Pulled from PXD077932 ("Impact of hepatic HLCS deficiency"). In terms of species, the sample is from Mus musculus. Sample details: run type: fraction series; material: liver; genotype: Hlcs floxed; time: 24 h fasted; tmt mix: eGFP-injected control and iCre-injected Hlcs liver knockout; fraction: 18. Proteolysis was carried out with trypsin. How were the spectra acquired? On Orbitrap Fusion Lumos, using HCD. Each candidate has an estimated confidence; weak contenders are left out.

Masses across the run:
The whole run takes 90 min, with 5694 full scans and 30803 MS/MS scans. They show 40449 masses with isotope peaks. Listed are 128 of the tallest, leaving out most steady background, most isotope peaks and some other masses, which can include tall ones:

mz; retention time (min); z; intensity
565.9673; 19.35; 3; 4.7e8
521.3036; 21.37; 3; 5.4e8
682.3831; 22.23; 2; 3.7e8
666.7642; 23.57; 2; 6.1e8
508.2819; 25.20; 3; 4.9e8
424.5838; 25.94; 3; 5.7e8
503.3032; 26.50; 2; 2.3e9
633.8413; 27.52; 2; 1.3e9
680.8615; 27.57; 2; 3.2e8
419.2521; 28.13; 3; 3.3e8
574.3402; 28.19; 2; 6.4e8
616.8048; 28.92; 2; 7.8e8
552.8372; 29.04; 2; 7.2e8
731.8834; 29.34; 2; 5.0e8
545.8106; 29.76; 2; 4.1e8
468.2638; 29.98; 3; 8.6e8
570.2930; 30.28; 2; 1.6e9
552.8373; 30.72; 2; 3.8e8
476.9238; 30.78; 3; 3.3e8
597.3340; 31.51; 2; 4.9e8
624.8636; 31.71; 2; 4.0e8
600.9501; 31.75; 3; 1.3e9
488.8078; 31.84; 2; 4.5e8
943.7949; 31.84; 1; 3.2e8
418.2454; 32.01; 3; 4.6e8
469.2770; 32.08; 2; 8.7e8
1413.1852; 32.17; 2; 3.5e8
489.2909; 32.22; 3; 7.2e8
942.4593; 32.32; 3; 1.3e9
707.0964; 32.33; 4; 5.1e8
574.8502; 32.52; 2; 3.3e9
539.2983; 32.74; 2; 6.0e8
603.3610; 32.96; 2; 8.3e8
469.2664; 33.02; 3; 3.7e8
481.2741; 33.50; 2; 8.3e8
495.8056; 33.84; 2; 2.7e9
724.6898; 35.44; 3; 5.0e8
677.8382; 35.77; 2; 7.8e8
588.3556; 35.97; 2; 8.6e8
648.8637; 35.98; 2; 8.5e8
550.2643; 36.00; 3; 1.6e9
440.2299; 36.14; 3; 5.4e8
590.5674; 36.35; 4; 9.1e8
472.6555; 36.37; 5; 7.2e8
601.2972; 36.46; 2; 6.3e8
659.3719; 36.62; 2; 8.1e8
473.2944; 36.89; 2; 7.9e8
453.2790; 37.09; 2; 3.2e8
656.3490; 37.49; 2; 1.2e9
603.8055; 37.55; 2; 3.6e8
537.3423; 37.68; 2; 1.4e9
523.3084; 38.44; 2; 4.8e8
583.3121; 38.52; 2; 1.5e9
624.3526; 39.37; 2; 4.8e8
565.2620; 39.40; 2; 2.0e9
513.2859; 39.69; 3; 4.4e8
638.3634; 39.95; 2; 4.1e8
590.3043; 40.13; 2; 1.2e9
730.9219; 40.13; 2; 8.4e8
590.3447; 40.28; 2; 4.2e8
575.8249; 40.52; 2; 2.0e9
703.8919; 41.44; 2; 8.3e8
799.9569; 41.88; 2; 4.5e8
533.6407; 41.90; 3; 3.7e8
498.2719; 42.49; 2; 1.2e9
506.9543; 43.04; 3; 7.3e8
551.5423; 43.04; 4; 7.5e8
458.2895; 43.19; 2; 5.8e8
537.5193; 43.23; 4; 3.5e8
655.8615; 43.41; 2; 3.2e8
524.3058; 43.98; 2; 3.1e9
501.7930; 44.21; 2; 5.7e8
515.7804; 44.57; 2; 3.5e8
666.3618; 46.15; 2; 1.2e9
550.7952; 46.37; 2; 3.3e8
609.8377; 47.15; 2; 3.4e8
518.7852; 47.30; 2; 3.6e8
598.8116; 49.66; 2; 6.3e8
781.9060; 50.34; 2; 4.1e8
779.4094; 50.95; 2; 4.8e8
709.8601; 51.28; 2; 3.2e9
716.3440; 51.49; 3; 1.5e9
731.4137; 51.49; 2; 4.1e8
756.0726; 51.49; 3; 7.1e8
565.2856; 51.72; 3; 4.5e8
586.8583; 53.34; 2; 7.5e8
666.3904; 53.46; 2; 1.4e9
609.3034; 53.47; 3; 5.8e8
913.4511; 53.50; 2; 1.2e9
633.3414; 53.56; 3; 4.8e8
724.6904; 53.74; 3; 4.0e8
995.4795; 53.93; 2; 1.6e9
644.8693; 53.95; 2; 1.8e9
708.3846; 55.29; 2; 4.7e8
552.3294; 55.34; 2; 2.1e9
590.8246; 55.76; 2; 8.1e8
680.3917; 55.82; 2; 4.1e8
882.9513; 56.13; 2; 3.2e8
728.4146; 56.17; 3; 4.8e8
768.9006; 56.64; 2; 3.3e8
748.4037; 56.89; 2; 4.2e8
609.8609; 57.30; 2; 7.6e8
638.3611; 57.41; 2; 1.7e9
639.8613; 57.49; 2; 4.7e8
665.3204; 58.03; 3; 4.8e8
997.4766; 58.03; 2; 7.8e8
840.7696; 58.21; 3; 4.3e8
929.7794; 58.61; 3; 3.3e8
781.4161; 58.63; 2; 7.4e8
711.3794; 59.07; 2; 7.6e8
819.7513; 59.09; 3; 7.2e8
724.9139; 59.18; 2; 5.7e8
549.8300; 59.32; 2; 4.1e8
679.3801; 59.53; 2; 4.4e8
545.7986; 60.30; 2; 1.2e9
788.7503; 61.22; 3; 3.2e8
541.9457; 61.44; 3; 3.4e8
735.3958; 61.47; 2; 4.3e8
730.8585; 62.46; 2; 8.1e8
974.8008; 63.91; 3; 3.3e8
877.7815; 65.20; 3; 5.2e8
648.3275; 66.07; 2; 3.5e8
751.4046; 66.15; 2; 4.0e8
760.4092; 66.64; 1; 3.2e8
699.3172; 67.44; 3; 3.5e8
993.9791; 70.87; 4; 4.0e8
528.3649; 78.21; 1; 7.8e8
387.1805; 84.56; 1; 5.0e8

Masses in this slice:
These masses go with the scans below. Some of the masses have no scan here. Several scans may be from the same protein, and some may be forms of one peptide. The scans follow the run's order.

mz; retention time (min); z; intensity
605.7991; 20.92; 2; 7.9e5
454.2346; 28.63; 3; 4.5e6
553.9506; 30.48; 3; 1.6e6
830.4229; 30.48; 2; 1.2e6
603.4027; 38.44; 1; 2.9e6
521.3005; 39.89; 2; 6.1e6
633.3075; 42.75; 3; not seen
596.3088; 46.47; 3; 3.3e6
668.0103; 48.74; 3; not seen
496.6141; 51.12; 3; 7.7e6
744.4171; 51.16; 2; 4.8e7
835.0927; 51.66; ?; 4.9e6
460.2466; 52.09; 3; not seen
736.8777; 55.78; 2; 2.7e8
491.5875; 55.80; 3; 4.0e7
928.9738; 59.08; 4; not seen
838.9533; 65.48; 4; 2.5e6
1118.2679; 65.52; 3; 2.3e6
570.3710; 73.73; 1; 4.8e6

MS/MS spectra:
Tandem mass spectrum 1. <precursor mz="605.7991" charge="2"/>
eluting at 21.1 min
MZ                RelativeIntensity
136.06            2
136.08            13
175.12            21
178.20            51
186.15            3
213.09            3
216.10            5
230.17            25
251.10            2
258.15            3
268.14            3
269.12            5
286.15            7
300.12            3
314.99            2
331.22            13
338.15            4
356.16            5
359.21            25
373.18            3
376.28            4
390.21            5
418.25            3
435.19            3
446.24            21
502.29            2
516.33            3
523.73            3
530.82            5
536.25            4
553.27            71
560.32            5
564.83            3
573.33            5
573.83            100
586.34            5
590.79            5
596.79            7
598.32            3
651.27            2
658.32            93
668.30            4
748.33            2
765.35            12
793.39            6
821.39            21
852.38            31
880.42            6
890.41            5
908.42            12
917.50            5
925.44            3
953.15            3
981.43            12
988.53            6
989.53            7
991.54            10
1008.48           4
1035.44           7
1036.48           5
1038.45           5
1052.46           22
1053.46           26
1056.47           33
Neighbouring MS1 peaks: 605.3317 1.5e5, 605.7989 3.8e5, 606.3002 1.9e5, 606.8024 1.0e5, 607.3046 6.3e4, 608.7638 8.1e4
Matched peaks: imm Y = 136.08, y1 = 175.12, int(PD) = 213.09, int(SQ) = 216.10, whole tag = 230.17, int(YS) = 251.10, y2-17 = 286.15, int(SPD) = 300.12, a1 = 331.22, b1 = 359.21, y3-17 = 373.18, y3 = 390.21, a2 = 418.25, b2 = 446.24, y4-17 = 536.25, y4 = 553.27, precursor-18^2 = 596.79, y5-17 = 651.27, b4 = 658.32, y5 = 668.30, y6-17 = 748.33, y6 = 765.35, a5 = 793.39, b5 = 821.39, y7 = 852.38, a6 = 880.42, b6-18 = 890.41, b6 = 908.42, a7 = 1008.48, b7 = 1036.48
Potential peptides:
  [TMT6plex]-ESPDYSQR [0.99]
Source protein: Cysteine sulfinic acid decarboxylase (Csad, Q9DBE0)

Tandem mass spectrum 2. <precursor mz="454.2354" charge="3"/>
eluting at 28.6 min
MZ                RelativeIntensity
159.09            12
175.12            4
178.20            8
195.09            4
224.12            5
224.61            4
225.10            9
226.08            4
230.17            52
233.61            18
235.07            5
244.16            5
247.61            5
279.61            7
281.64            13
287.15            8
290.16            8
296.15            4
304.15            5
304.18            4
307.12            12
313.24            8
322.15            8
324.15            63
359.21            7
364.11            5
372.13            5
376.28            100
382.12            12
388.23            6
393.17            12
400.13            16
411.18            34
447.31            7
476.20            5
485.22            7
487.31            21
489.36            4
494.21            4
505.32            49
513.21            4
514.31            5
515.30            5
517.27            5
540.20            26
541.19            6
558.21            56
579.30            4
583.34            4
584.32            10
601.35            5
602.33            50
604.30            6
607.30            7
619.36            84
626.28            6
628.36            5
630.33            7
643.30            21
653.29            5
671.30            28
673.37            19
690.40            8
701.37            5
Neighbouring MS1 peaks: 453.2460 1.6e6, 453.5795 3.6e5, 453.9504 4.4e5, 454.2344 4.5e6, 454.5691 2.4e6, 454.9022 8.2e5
Matched peaks: imm W = 159.09, int(HS) = 225.10, whole tag = 230.17, int(SM[Oxidation]) = 235.07, y2-18^2 = 244.16, b4^2 = 279.61, a2 = 296.15, b2 = 324.15, int(HSM[Oxidation]) = 372.13, y1 = 376.28, b3-18 = 393.17, b3 = 411.18, int(HSM[Oxidation]L) = 485.22, y2-18 = 487.31, b4-64 = 494.21, y2 = 505.32, b4-18 = 540.20, b4 = 558.21, y3-18 = 601.35, y3-17 = 602.33, b5-64 = 607.30, y3 = 619.36, a5 = 643.30, b5-18 = 653.29, b5 = 671.30, y4-17 = 673.37, y4 = 690.40
Potential peptides:
  WHSM[Oxidation]LANEK[TMT6plex] [0.98]
Source protein: SPRY domain-containing protein 4 (Spryd4, Q91WK1)

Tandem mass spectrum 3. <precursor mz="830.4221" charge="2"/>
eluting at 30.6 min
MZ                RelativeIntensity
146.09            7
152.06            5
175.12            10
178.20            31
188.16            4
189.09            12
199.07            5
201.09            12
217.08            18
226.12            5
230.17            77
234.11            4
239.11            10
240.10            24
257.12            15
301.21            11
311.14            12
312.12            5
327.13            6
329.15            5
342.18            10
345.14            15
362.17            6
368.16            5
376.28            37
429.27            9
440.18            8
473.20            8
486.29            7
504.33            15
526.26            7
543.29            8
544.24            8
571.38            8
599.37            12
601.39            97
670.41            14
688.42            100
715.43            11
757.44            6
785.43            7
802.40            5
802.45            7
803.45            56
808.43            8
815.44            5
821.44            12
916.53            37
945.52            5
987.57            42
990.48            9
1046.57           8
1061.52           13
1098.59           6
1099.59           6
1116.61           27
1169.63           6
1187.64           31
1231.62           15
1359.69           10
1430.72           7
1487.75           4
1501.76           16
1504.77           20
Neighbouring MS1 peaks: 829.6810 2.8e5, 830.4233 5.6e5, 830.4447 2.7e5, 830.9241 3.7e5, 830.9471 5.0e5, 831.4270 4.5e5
Matched peaks: a2 = 189.09, b2-18 = 199.07, int(AE) = 201.09, b2 = 217.08, int(PQ) = 226.12, whole tag = 230.17, int(QQ) = 257.12, int(QAE-18) = 311.14, b3-18 = 327.13, int(QAE) = 329.15, b3 = 345.14, y1 = 376.28, b4 = 473.20, y2 = 504.33, b5 = 544.24, y3 = 601.39, y4-18 = 670.41, y4 = 688.42, y5-18 = 785.43, y5 = 803.45, y6 = 916.53, y7 = 987.57, y8-18 = 1098.59, y8-17 = 1099.59, y8 = 1116.61, y9-18 = 1169.63, y9 = 1187.64
Potential peptides:
  SEQQAEALDSPQK[TMT6plex] [0.99]
Source protein: Leucine-rich repeat flightless-interacting protein 1 (Lrrfip1, Q3UZ39)

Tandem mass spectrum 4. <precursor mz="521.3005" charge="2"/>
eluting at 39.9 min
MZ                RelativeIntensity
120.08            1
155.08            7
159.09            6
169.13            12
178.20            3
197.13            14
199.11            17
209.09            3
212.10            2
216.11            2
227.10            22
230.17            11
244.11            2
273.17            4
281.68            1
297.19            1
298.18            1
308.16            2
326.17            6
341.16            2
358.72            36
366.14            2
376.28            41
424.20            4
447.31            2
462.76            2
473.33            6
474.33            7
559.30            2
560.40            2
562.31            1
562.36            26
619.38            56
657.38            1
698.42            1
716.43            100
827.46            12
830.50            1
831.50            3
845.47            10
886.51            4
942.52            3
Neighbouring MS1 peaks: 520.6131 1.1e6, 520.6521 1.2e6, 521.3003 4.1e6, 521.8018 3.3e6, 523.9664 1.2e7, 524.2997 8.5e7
Matched peaks: int(PG) = 155.08, imm W = 159.09, a2 = 169.13, b2 = 197.13, int(PE-28) = 199.11, int(PE-18) = 209.09, int(GW-28) = 216.11, int(PE) = 227.10, whole tag = 230.17, int(GW) = 244.11, a3 = 298.18, b3-18 = 308.16, b3 = 326.17, int(PGW) = 341.16, y4^2 = 358.72, y1 = 376.28, y6-18^2 = 462.76, y2 = 562.36, y3 = 619.38, y4-18 = 698.42, y4 = 716.43, y5-18 = 827.46, y5 = 845.47, y6 = 942.52
Potential peptides:
  VPEPGWK[TMT6plex] [0.99]
Source protein: NADH:ubiquinone oxidoreductase core subunit V3 (Ndufv3, Q3U422)

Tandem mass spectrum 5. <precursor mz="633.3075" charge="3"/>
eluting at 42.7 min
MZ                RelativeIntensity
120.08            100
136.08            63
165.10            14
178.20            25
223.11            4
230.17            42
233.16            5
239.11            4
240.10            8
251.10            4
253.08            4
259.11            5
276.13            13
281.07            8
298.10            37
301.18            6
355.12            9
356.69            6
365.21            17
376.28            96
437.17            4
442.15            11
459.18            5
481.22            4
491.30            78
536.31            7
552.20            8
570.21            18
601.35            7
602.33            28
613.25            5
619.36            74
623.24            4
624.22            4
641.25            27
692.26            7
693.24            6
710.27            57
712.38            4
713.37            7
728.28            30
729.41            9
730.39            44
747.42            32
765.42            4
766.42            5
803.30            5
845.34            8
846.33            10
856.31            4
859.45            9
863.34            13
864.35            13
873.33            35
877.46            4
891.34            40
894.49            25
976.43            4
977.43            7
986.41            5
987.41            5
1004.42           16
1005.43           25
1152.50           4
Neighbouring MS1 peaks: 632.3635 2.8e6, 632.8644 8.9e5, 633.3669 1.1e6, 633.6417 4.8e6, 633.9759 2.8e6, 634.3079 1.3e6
Matched peaks: imm F = 120.08, imm Y = 136.08, int(SY-28) = 223.11, whole tag = 230.17, int(SY) = 251.10, int(FQ) = 276.13, b2 = 298.10, y3-18^2 = 301.18, b3 = 355.12, y4-18^2 = 365.21, y1 = 376.28, b8-18^2 = 437.17, b4 = 442.15, y2 = 491.30, b5-18 = 552.20, b5 = 570.21, y3-18 = 601.35, y3-17 = 602.33, a6 = 613.25, y3 = 619.36, b6-18 = 623.24, b6-17 = 624.22, b6 = 641.25, b7-18 = 710.27, b7 = 728.28, y4-18 = 729.41, y4-17 = 730.39, y4 = 747.42, a8 = 863.34, a8 iso1 = 864.35, b8-18 = 873.33, y5-17 = 877.46, b8 = 891.34, y5 = 894.49, a9 = 976.43, b9-18 = 986.41, b9-18 iso1 = 987.41, b9 = 1004.42
Potential peptides:
  C[Carbamidomethyl]HGSQASYLFQQDK[TMT6plex] [0.99]
Source protein: Cysteine sulfinic acid decarboxylase (Csad, Q9DBE0)

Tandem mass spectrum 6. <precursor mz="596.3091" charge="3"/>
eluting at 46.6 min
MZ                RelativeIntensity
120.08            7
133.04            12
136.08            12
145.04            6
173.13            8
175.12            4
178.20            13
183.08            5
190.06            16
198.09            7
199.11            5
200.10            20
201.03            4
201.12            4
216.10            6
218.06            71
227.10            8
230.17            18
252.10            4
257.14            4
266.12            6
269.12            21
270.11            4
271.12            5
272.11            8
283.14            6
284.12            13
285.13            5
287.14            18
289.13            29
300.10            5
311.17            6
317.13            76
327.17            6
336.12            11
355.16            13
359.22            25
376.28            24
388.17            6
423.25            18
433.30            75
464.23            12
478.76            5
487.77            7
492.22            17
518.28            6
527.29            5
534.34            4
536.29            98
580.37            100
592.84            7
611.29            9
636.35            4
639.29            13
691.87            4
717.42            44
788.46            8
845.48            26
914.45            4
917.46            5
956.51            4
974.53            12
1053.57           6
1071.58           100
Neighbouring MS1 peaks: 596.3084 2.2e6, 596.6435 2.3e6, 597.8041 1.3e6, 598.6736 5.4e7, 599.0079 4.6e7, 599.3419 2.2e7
Matched peaks: imm F = 120.08, a1 = 133.04, int(SI-28) = 173.13, a2 = 190.06, int(QS-18) = 198.09, int(PE-28) = 199.11, int(AQ) = 200.10, int(SI) = 201.12, int(QS) = 216.10, b2 = 218.06, int(PE) = 227.10, whole tag = 230.17, int(HF-28) = 257.14, int(GAH) = 266.12, int(AQS-18) = 269.12, int(PEG) = 284.12, int(HF) = 285.13, int(AQS) = 287.14, a3 = 289.13, b3 = 317.13, int(PEGA) = 355.16, y4^2 = 359.22, y1 = 376.28, b4 = 388.17, y6^2 = 423.25, y2 = 433.30, y7-18^2 = 478.76, y7^2 = 487.77, int(PEGAH) = 492.22, y8-18^2 = 527.29, y8^2 = 536.29, y3 = 580.37, y9^2 = 592.84, y10^2 = 636.35, int(PEGAHF) = 639.29, y11-17^2 = 691.87, y4 = 717.42, y5 = 788.46, y6 = 845.48, y7-18 = 956.51, y7 = 974.53, y8-18 = 1053.57, y8 = 1071.58
Potential peptides:
  C[Carbamidomethyl]GVAQSIPEGAHFGK[TMT6plex] [0.99]
Source protein: Scavenger receptor cysteine-rich type 1 protein M130 (Cd163, Q2VLH6)

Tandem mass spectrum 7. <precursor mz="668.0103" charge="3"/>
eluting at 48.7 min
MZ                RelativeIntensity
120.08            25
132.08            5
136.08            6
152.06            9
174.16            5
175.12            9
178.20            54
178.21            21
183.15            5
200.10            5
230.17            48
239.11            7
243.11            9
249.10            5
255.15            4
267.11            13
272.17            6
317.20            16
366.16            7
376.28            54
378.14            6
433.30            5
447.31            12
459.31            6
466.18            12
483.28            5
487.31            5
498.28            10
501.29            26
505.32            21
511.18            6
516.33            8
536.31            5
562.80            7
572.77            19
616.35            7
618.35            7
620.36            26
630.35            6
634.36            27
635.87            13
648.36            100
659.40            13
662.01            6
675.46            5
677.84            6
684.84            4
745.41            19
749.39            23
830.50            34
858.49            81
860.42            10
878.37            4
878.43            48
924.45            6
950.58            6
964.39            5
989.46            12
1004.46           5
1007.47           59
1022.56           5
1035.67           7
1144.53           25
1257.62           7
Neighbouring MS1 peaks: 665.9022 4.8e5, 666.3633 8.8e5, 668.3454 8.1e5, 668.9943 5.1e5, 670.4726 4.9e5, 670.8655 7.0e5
Matched peaks: imm F = 120.08, whole tag = 230.17, int(HE-28) = 239.11, int(HE-18) = 249.10, int(HE) = 267.11, b1 = 317.20, y1 = 376.28, b3-18 = 483.28, y2-18 = 487.31, b7^2 = 498.28, b3 = 501.29, y2 = 505.32, int(HEED) = 511.18, b8^2 = 562.80, y7^2 = 572.77, y3-18 = 616.35, a4 = 620.36, b4-18 = 630.35, y3 = 634.36, b4 = 648.36, precursor-18^3 = 662.01, y9^2 = 677.84, b10^2 = 684.84, b5 = 745.41, y4 = 749.39, a6 = 830.50, b6 = 858.49, y5-18 = 860.42, y5 = 878.43, y6-18 = 989.46, y6 = 1007.47, y7 = 1144.53, y8 = 1257.62
Potential peptides:
  [TMT6plex]-SPSFPIHEEDEEK[TMT6plex] [0.99]
Source protein: E3 ubiquitin-protein ligase MGRN1 (Mgrn1, Q9D074)

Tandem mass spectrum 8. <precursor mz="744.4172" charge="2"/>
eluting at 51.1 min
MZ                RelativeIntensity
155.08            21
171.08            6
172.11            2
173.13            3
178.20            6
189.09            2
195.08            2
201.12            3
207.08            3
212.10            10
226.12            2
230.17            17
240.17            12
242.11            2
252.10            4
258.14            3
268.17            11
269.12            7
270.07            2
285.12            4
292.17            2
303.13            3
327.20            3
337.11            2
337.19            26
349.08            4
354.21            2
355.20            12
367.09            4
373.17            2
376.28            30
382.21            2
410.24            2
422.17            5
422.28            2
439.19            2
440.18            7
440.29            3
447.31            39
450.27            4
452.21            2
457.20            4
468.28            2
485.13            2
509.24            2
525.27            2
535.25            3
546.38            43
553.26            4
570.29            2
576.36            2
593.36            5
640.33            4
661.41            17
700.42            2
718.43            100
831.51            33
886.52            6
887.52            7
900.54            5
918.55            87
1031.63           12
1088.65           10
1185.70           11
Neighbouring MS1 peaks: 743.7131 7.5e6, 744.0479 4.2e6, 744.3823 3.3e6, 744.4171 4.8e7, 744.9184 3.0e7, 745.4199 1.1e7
Matched peaks: int(PG) = 155.08, b2-18 = 171.08, int(IS-28) = 173.13, b2 = 189.09, int(IS) = 201.12, int(NP) = 212.10, whole tag = 230.17, int(GIS) = 258.14, int(PGI) = 268.17, int(NPG) = 269.12, b3-18 = 285.12, b3 = 303.13, int(PGIS) = 355.20, int(SIGD) = 373.17, y1 = 376.28, int(NPGI) = 382.21, b5-18 = 439.19, b5-17 = 440.18, y2 = 447.31, b5 = 457.20, int(PGISI) = 468.28, y3 = 546.38, b6-17 = 553.26, b6 = 570.29, y10^2 = 593.36, y4 = 661.41, y5-18 = 700.42, y5 = 718.43, y6 = 831.51, y7-18 = 900.54, y7 = 918.55, y8 = 1031.63, y9 = 1088.65, y10 = 1185.70
Potential peptides:
  STNPGISIGDVAK[TMT6plex] [0.99]
Source protein: High mobility group protein B3 (Hmgb3, O54879)

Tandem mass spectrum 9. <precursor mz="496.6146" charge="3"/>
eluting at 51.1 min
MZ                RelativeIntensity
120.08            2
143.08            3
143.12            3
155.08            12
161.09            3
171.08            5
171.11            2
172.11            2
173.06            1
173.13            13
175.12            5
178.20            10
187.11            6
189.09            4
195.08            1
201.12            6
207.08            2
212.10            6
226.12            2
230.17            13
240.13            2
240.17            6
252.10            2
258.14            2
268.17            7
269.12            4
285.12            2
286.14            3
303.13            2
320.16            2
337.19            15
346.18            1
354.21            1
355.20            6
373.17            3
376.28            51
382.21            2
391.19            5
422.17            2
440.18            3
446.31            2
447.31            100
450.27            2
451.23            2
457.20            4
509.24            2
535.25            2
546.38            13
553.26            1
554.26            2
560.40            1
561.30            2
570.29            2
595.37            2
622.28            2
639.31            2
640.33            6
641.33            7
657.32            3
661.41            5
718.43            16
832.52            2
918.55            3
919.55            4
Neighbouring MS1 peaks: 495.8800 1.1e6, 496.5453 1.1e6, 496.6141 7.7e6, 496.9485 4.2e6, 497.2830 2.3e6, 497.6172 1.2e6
The same neutral mass as scan 8, at another charge and at about the same time. Recurring here: scan 8's b5, b6, y1, y2, y3, y4, y5 and y7.
Matched peaks: int(GI-28) = 143.12, int(PG) = 155.08, a2 = 161.09, b2-18 = 171.08, int(GI) = 171.11, int(GD) = 173.06, int(IS-28) = 173.13, b2 = 189.09, int(IS) = 201.12, int(NP) = 212.10, whole tag = 230.17, int(GIS-18) = 240.13, int(GIS) = 258.14, int(PGI) = 268.17, int(NPG) = 269.12, b3-18 = 285.12, int(IGD) = 286.14, b3 = 303.13, int(PGIS) = 355.20, int(SIGD) = 373.17, y1 = 376.28, int(NPGI) = 382.21, b5-17 = 440.18, y2 = 447.31, b5 = 457.20, y3 = 546.38, b6-17 = 553.26, b6 = 570.29, b7-18 = 639.31, b7 = 657.32, y4 = 661.41, y5 = 718.43, y7 = 918.55
Potential peptides:
  STNPGISIGDVAK[TMT6plex] [0.99]
Source protein: High mobility group protein B3 (Hmgb3, O54879)

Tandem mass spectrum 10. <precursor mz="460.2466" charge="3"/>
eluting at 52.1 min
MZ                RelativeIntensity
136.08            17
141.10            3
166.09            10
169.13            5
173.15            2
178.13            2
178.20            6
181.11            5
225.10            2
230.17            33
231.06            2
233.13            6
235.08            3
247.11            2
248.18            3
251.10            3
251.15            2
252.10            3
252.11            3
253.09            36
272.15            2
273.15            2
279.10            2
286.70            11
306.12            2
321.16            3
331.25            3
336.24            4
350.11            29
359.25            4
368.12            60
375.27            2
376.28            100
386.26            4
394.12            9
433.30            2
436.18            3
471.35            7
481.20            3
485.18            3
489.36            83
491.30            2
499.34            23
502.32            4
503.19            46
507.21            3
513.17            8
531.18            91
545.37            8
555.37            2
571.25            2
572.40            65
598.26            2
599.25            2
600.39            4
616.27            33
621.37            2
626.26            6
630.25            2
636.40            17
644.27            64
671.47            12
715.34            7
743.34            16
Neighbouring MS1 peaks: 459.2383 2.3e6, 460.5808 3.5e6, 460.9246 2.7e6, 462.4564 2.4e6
Matched peaks: -
Potential peptides: not identified

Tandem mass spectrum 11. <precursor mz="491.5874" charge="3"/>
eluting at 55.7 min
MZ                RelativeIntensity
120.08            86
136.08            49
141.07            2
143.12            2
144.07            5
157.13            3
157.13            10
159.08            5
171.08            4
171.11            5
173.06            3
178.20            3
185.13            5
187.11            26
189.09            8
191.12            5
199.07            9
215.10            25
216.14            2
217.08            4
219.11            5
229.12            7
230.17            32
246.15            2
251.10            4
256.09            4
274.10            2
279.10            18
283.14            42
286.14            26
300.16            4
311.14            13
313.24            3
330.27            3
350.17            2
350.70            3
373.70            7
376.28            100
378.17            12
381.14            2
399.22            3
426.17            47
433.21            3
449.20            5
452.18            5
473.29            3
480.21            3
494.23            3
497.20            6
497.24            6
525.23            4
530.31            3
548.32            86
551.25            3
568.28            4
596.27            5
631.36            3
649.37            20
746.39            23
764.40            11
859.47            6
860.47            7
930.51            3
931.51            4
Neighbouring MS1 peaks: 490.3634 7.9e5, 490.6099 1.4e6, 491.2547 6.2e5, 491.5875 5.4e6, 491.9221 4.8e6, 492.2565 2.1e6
Matched peaks: imm F = 120.08, imm Y = 136.08, int(TG-18) = 141.07, int(VA-28) = 143.12, int(AL-28) = 157.13, int(TG) = 159.08, int(VA) = 171.11, int(GD) = 173.06, int(AL) = 185.13, int(DV-28) = 187.11, int(DT-28) = 189.09, int(DT-18) = 199.07, int(DV) = 215.10, int(DT) = 217.08, int(LD) = 229.12, whole tag = 230.17, y2^2 = 246.15, int(YD-28) = 251.10, int(DTG-18) = 256.09, int(DTG) = 274.10, int(YD) = 279.10, a2 = 283.14, int(DVA) = 286.14, int(ALD) = 300.16, b2 = 311.14, y5-18^2 = 373.70, y1 = 376.28, int(YDV) = 378.17, int(DVAL) = 399.22, b3 = 426.17, int(YDVA) = 449.20, y2-18 = 473.29, a4 = 497.24, b4 = 525.23, y3-18 = 530.31, y3 = 548.32, a5 = 568.28, b5 = 596.27, y4-18 = 631.36, y4 = 649.37, y5-18 = 746.39, y5 = 764.40, y6-18 = 859.47, y7-18 = 930.51
Potential peptides:
  FYDVALDTGDK[TMT6plex] [0.99]
Source protein: Cysteine sulfinic acid decarboxylase (Csad, Q9DBE0)

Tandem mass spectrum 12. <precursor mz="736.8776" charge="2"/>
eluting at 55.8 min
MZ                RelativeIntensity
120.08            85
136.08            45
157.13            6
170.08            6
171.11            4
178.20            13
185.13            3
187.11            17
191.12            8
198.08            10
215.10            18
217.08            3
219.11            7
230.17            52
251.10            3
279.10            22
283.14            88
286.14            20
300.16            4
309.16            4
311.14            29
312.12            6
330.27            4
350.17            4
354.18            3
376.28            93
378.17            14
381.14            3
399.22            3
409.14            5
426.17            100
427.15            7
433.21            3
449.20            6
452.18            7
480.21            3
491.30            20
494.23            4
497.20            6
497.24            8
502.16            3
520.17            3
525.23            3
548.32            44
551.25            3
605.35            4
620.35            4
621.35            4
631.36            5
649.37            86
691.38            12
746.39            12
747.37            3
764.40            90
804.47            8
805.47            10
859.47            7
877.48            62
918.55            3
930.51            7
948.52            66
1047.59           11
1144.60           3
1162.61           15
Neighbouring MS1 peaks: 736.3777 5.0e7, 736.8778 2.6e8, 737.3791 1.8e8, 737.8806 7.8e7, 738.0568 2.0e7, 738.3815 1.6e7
Same neutral mass as scan 11, in a different charge state and at about the same time. Recurring here: scan 11's b2, b3, b4, y1, y3, y4 and y5.
Matched peaks: imm F = 120.08, imm Y = 136.08, int(AL-28) = 157.13, int(VA) = 171.11, int(AL) = 185.13, int(DV-28) = 187.11, int(DV) = 215.10, int(DT) = 217.08, whole tag = 230.17, int(YD-28) = 251.10, int(YD) = 279.10, a2 = 283.14, int(DVA) = 286.14, int(ALD) = 300.16, b2 = 311.14, y1 = 376.28, int(YDV) = 378.17, int(DVAL) = 399.22, b3 = 426.17, int(YDVA) = 449.20, y2 = 491.30, a4 = 497.24, b4 = 525.23, y3 = 548.32, y4-18 = 631.36, y4 = 649.37, y5-18 = 746.39, y5-17 = 747.37, y5 = 764.40, y6-18 = 859.47, y6 = 877.48, y7-18 = 930.51, y7 = 948.52, y8 = 1047.59, y9-18 = 1144.60, y9 = 1162.61
Potential peptides:
  FYDVALDTGDK[TMT6plex] [0.99]
Source protein: Cysteine sulfinic acid decarboxylase (Csad, Q9DBE0)

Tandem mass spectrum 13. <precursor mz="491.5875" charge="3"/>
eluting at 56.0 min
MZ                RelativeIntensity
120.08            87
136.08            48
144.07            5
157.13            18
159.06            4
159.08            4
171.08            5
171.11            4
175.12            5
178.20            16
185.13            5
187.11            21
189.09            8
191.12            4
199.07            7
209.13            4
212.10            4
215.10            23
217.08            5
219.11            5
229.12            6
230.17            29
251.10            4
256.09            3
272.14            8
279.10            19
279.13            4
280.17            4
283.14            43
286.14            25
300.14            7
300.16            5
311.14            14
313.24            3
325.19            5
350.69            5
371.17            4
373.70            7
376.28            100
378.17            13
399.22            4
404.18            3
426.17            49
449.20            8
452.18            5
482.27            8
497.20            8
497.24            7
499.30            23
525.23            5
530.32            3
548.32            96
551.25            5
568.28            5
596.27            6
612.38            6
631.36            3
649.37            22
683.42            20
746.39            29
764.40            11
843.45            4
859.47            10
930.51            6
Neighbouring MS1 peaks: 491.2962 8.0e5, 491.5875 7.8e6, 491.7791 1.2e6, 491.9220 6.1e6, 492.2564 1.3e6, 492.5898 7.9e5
The same neutral mass as scan 12, in a different charge state and at about the same time. Shared peaks include that scan's b2, b3, b4, y1, y3, y4 and y5.
Matched peaks: imm F = 120.08, imm Y = 136.08, int(AL-28) = 157.13, int(TG) = 159.08, int(VA) = 171.11, int(AL) = 185.13, int(DV-28) = 187.11, int(DT-28) = 189.09, int(DT-18) = 199.07, int(DV) = 215.10, int(DT) = 217.08, int(LD) = 229.12, whole tag = 230.17, int(YD-28) = 251.10, int(YD) = 279.10, a2 = 283.14, int(DVA) = 286.14, int(ALD) = 300.16, b2 = 311.14, y4^2 = 325.19, y5-18^2 = 373.70, y1 = 376.28, int(YDV) = 378.17, int(DVAL) = 399.22, b3 = 426.17, int(YDVA) = 449.20, a4 = 497.24, b4 = 525.23, y3-18 = 530.32, y3 = 548.32, a5 = 568.28, b5 = 596.27, y4-18 = 631.36, y4 = 649.37, y5-18 = 746.39, y5 = 764.40, y6-18 = 859.47, y7-18 = 930.51
Potential peptides:
  FYDVALDTGDK[TMT6plex] [0.99]
Source protein: Cysteine sulfinic acid decarboxylase (Csad, Q9DBE0)

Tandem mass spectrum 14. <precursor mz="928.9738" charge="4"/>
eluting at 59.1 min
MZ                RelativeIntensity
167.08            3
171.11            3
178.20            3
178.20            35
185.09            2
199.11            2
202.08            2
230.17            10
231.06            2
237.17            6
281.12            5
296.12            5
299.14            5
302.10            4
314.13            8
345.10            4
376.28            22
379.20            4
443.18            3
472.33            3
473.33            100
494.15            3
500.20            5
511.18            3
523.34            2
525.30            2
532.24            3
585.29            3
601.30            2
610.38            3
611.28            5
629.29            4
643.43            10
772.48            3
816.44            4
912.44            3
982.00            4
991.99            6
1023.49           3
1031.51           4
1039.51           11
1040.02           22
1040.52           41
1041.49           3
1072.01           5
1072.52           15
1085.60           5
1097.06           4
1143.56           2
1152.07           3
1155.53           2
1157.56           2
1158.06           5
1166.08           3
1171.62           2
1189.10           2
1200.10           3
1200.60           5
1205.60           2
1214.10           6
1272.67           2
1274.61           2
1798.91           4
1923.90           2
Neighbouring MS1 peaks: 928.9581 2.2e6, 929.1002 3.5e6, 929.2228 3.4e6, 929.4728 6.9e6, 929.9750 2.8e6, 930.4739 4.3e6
Matched peaks: b2 = 202.08, whole tag = 230.17, y2^2 = 237.17, b3-18 = 281.12, int(PTD-18) = 296.12, b3 = 299.14, int(DEG) = 302.10, int(PTD) = 314.13, y1 = 376.28, int(SPPP) = 379.20, int(PTDE) = 443.18, y2 = 473.33, int(PTDEG) = 500.20, int(PGGSLL) = 525.30, int(PPSSY) = 532.24, int(PPPSSY) = 629.29, y4 = 643.43, y5 = 772.48, y8 = 1085.60
Potential peptides:
  NSPPPSSYPSVENTGGAVAGPHPGGSLLPTDEGLPK[TMT6plex] [0.60]
Source protein: NADH:ubiquinone oxidoreductase core subunit V3 (Ndufv3, Q3U422), if the peptide is right

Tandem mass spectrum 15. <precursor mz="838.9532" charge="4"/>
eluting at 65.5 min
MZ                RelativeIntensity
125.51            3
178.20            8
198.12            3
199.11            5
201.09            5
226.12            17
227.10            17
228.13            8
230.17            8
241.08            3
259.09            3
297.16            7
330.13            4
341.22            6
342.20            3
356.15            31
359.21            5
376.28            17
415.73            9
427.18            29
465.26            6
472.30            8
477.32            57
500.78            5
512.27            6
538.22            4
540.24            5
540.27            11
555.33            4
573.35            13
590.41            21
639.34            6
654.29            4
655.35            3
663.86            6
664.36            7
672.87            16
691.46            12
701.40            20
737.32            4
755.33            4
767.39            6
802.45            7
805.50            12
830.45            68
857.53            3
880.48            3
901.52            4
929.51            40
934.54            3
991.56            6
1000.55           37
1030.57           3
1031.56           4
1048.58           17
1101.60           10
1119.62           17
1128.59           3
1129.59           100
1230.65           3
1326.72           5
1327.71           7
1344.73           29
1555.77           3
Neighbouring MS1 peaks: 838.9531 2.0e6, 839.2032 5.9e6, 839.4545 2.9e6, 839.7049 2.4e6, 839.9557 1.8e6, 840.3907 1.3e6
Matched peaks: int(PQ-28) = 198.12, int(EP-28) = 199.11, int(AE) = 201.09, int(PQ) = 226.12, int(EP) = 227.10, int(VQ) = 228.13, whole tag = 230.17, int(EE-18) = 241.08, int(EE) = 259.09, int(PQA) = 297.16, int(EEA) = 330.13, int(IVQ) = 341.22, int(EPE) = 356.15, b1 = 359.21, y1 = 376.28, int(AEPE) = 427.18, b2 = 472.30, y2 = 477.32, int(PQAGGE) = 540.24, int(PEEAI) = 540.27, b3-18 = 555.33, b3 = 573.35, y3 = 590.41, int(PEEAIV) = 639.34, y11-18^2 = 663.86, y11-17^2 = 664.36, y11^2 = 672.87, y4 = 691.46, b4 = 701.40, a5 = 802.45, y5 = 805.50, b5 = 830.45, a6 = 901.52, b6 = 929.51, y6 = 934.54, y7 = 991.56, b7 = 1000.55, y8-18 = 1030.57, y8-17 = 1031.56, y8 = 1048.58, y9-18 = 1101.60, y9 = 1119.62, b8 = 1129.59, y10-17 = 1230.65, y11-17 = 1327.71, y11 = 1344.73, b12 = 1555.77
Potential peptides:
  [TMT6plex]-ELTQEVAEPEEAIVQIPQAGGENTITK[TMT6plex] [0.99]
Source protein: Leucine-rich repeat flightless-interacting protein 1 (Lrrfip1, Q3UZ39)

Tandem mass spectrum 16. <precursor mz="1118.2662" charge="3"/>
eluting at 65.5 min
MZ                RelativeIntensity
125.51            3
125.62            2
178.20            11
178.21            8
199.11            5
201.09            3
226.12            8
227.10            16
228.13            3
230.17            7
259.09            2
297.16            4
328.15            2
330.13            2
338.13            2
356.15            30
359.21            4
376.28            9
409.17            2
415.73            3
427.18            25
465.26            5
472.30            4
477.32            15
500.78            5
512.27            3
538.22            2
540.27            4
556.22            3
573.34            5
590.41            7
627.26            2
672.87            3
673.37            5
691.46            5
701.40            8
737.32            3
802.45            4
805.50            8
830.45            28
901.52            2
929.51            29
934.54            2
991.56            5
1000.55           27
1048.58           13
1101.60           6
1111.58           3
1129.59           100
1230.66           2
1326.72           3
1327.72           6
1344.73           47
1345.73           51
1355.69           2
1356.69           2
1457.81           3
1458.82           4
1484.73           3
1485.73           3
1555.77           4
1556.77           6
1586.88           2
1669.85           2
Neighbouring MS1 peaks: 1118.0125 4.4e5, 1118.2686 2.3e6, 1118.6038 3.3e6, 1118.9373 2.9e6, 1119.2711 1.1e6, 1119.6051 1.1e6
The same neutral mass as scan 15, in a different charge state and at about the same time. Shared peaks include that scan's y3, y4, y5, y6, y7, y8, y11 and y11^2.
Matched peaks: int(EP-28) = 199.11, int(AE) = 201.09, int(PQ) = 226.12, int(EP) = 227.10, int(VQ) = 228.13, whole tag = 230.17, int(EE) = 259.09, int(PQA) = 297.16, int(EEA) = 330.13, int(EPE-18) = 338.13, int(EPE) = 356.15, b1 = 359.21, y1 = 376.28, int(AEPE) = 427.18, b2 = 472.30, y2 = 477.32, int(PEEAI) = 540.27, b3 = 573.34, y3 = 590.41, y11^2 = 672.87, y11^2 iso1 = 673.37, y4 = 691.46, b4 = 701.40, a5 = 802.45, y5 = 805.50, b5 = 830.45, a6 = 901.52, b6 = 929.51, y6 = 934.54, y7 = 991.56, b7 = 1000.55, y8 = 1048.58, y9-18 = 1101.60, b8-18 = 1111.58, b8 = 1129.59, y10-17 = 1230.66, y11-17 = 1327.72, y11 = 1344.73, y11 iso1 = 1345.73, b10 = 1355.69, b10 iso1 = 1356.69, y12 = 1457.81, y12 iso1 = 1458.82, b11 = 1484.73, b11 iso1 = 1485.73, b12 = 1555.77, b12 iso1 = 1556.77
Potential peptides:
  [TMT6plex]-ELTQEVAEPEEAIVQIPQAGGENTITK[TMT6plex] [0.99]
Source protein: Leucine-rich repeat flightless-interacting protein 1 (Lrrfip1, Q3UZ39)

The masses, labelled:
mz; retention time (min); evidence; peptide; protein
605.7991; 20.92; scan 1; [TMT6plex]-ESPDYSQR; Csad
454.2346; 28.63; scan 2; WHSM[Oxidation]LANEK[TMT6plex]; Spryd4
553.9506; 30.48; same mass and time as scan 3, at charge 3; SEQQAEALDSPQK[TMT6plex]; Lrrfip1
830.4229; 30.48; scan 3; SEQQAEALDSPQK[TMT6plex]; Lrrfip1
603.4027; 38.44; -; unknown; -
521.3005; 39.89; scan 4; VPEPGWK[TMT6plex]; Ndufv3
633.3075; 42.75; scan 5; C[Carbamidomethyl]HGSQASYLFQQDK[TMT6plex]; Csad
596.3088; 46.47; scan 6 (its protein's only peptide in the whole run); C[Carbamidomethyl]GVAQSIPEGAHFGK[TMT6plex]; Cd163 (rests on one peptide)
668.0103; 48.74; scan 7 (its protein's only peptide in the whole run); [TMT6plex]-SPSFPIHEEDEEK[TMT6plex]; Mgrn1 (rests on one peptide)
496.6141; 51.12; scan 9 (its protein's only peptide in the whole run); STNPGISIGDVAK[TMT6plex]; Hmgb3 (rests on one peptide)
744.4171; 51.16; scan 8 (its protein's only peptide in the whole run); STNPGISIGDVAK[TMT6plex]; Hmgb3 (rests on one peptide)
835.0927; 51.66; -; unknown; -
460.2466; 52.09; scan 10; unknown; -
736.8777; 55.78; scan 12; FYDVALDTGDK[TMT6plex]; Csad
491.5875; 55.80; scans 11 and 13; FYDVALDTGDK[TMT6plex]; Csad
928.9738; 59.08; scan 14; NSPPPSSYPSVENTGGAVAGPHPGGSLLPTDEGLPK[TMT6plex] (uncertain); Ndufv3, if the peptide is right
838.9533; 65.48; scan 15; [TMT6plex]-ELTQEVAEPEEAIVQIPQAGGENTITK[TMT6plex]; Lrrfip1
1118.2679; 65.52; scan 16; [TMT6plex]-ELTQEVAEPEEAIVQIPQAGGENTITK[TMT6plex]; Lrrfip1
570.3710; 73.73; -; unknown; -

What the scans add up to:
- Scans 1, 5, 11, 12 and 13: 3 peptides of Cysteine sulfinic acid decarboxylase (Csad, Q9DBE0). These scans cover residues 328-352 and 426-433 of its 493 residues.
- Scans 3, 15 and 16: 2 peptides of Leucine-rich repeat flightless-interacting protein 1 (Lrrfip1, Q3UZ39). These scans cover residues 456-482 and 538-550 of its 729 residues.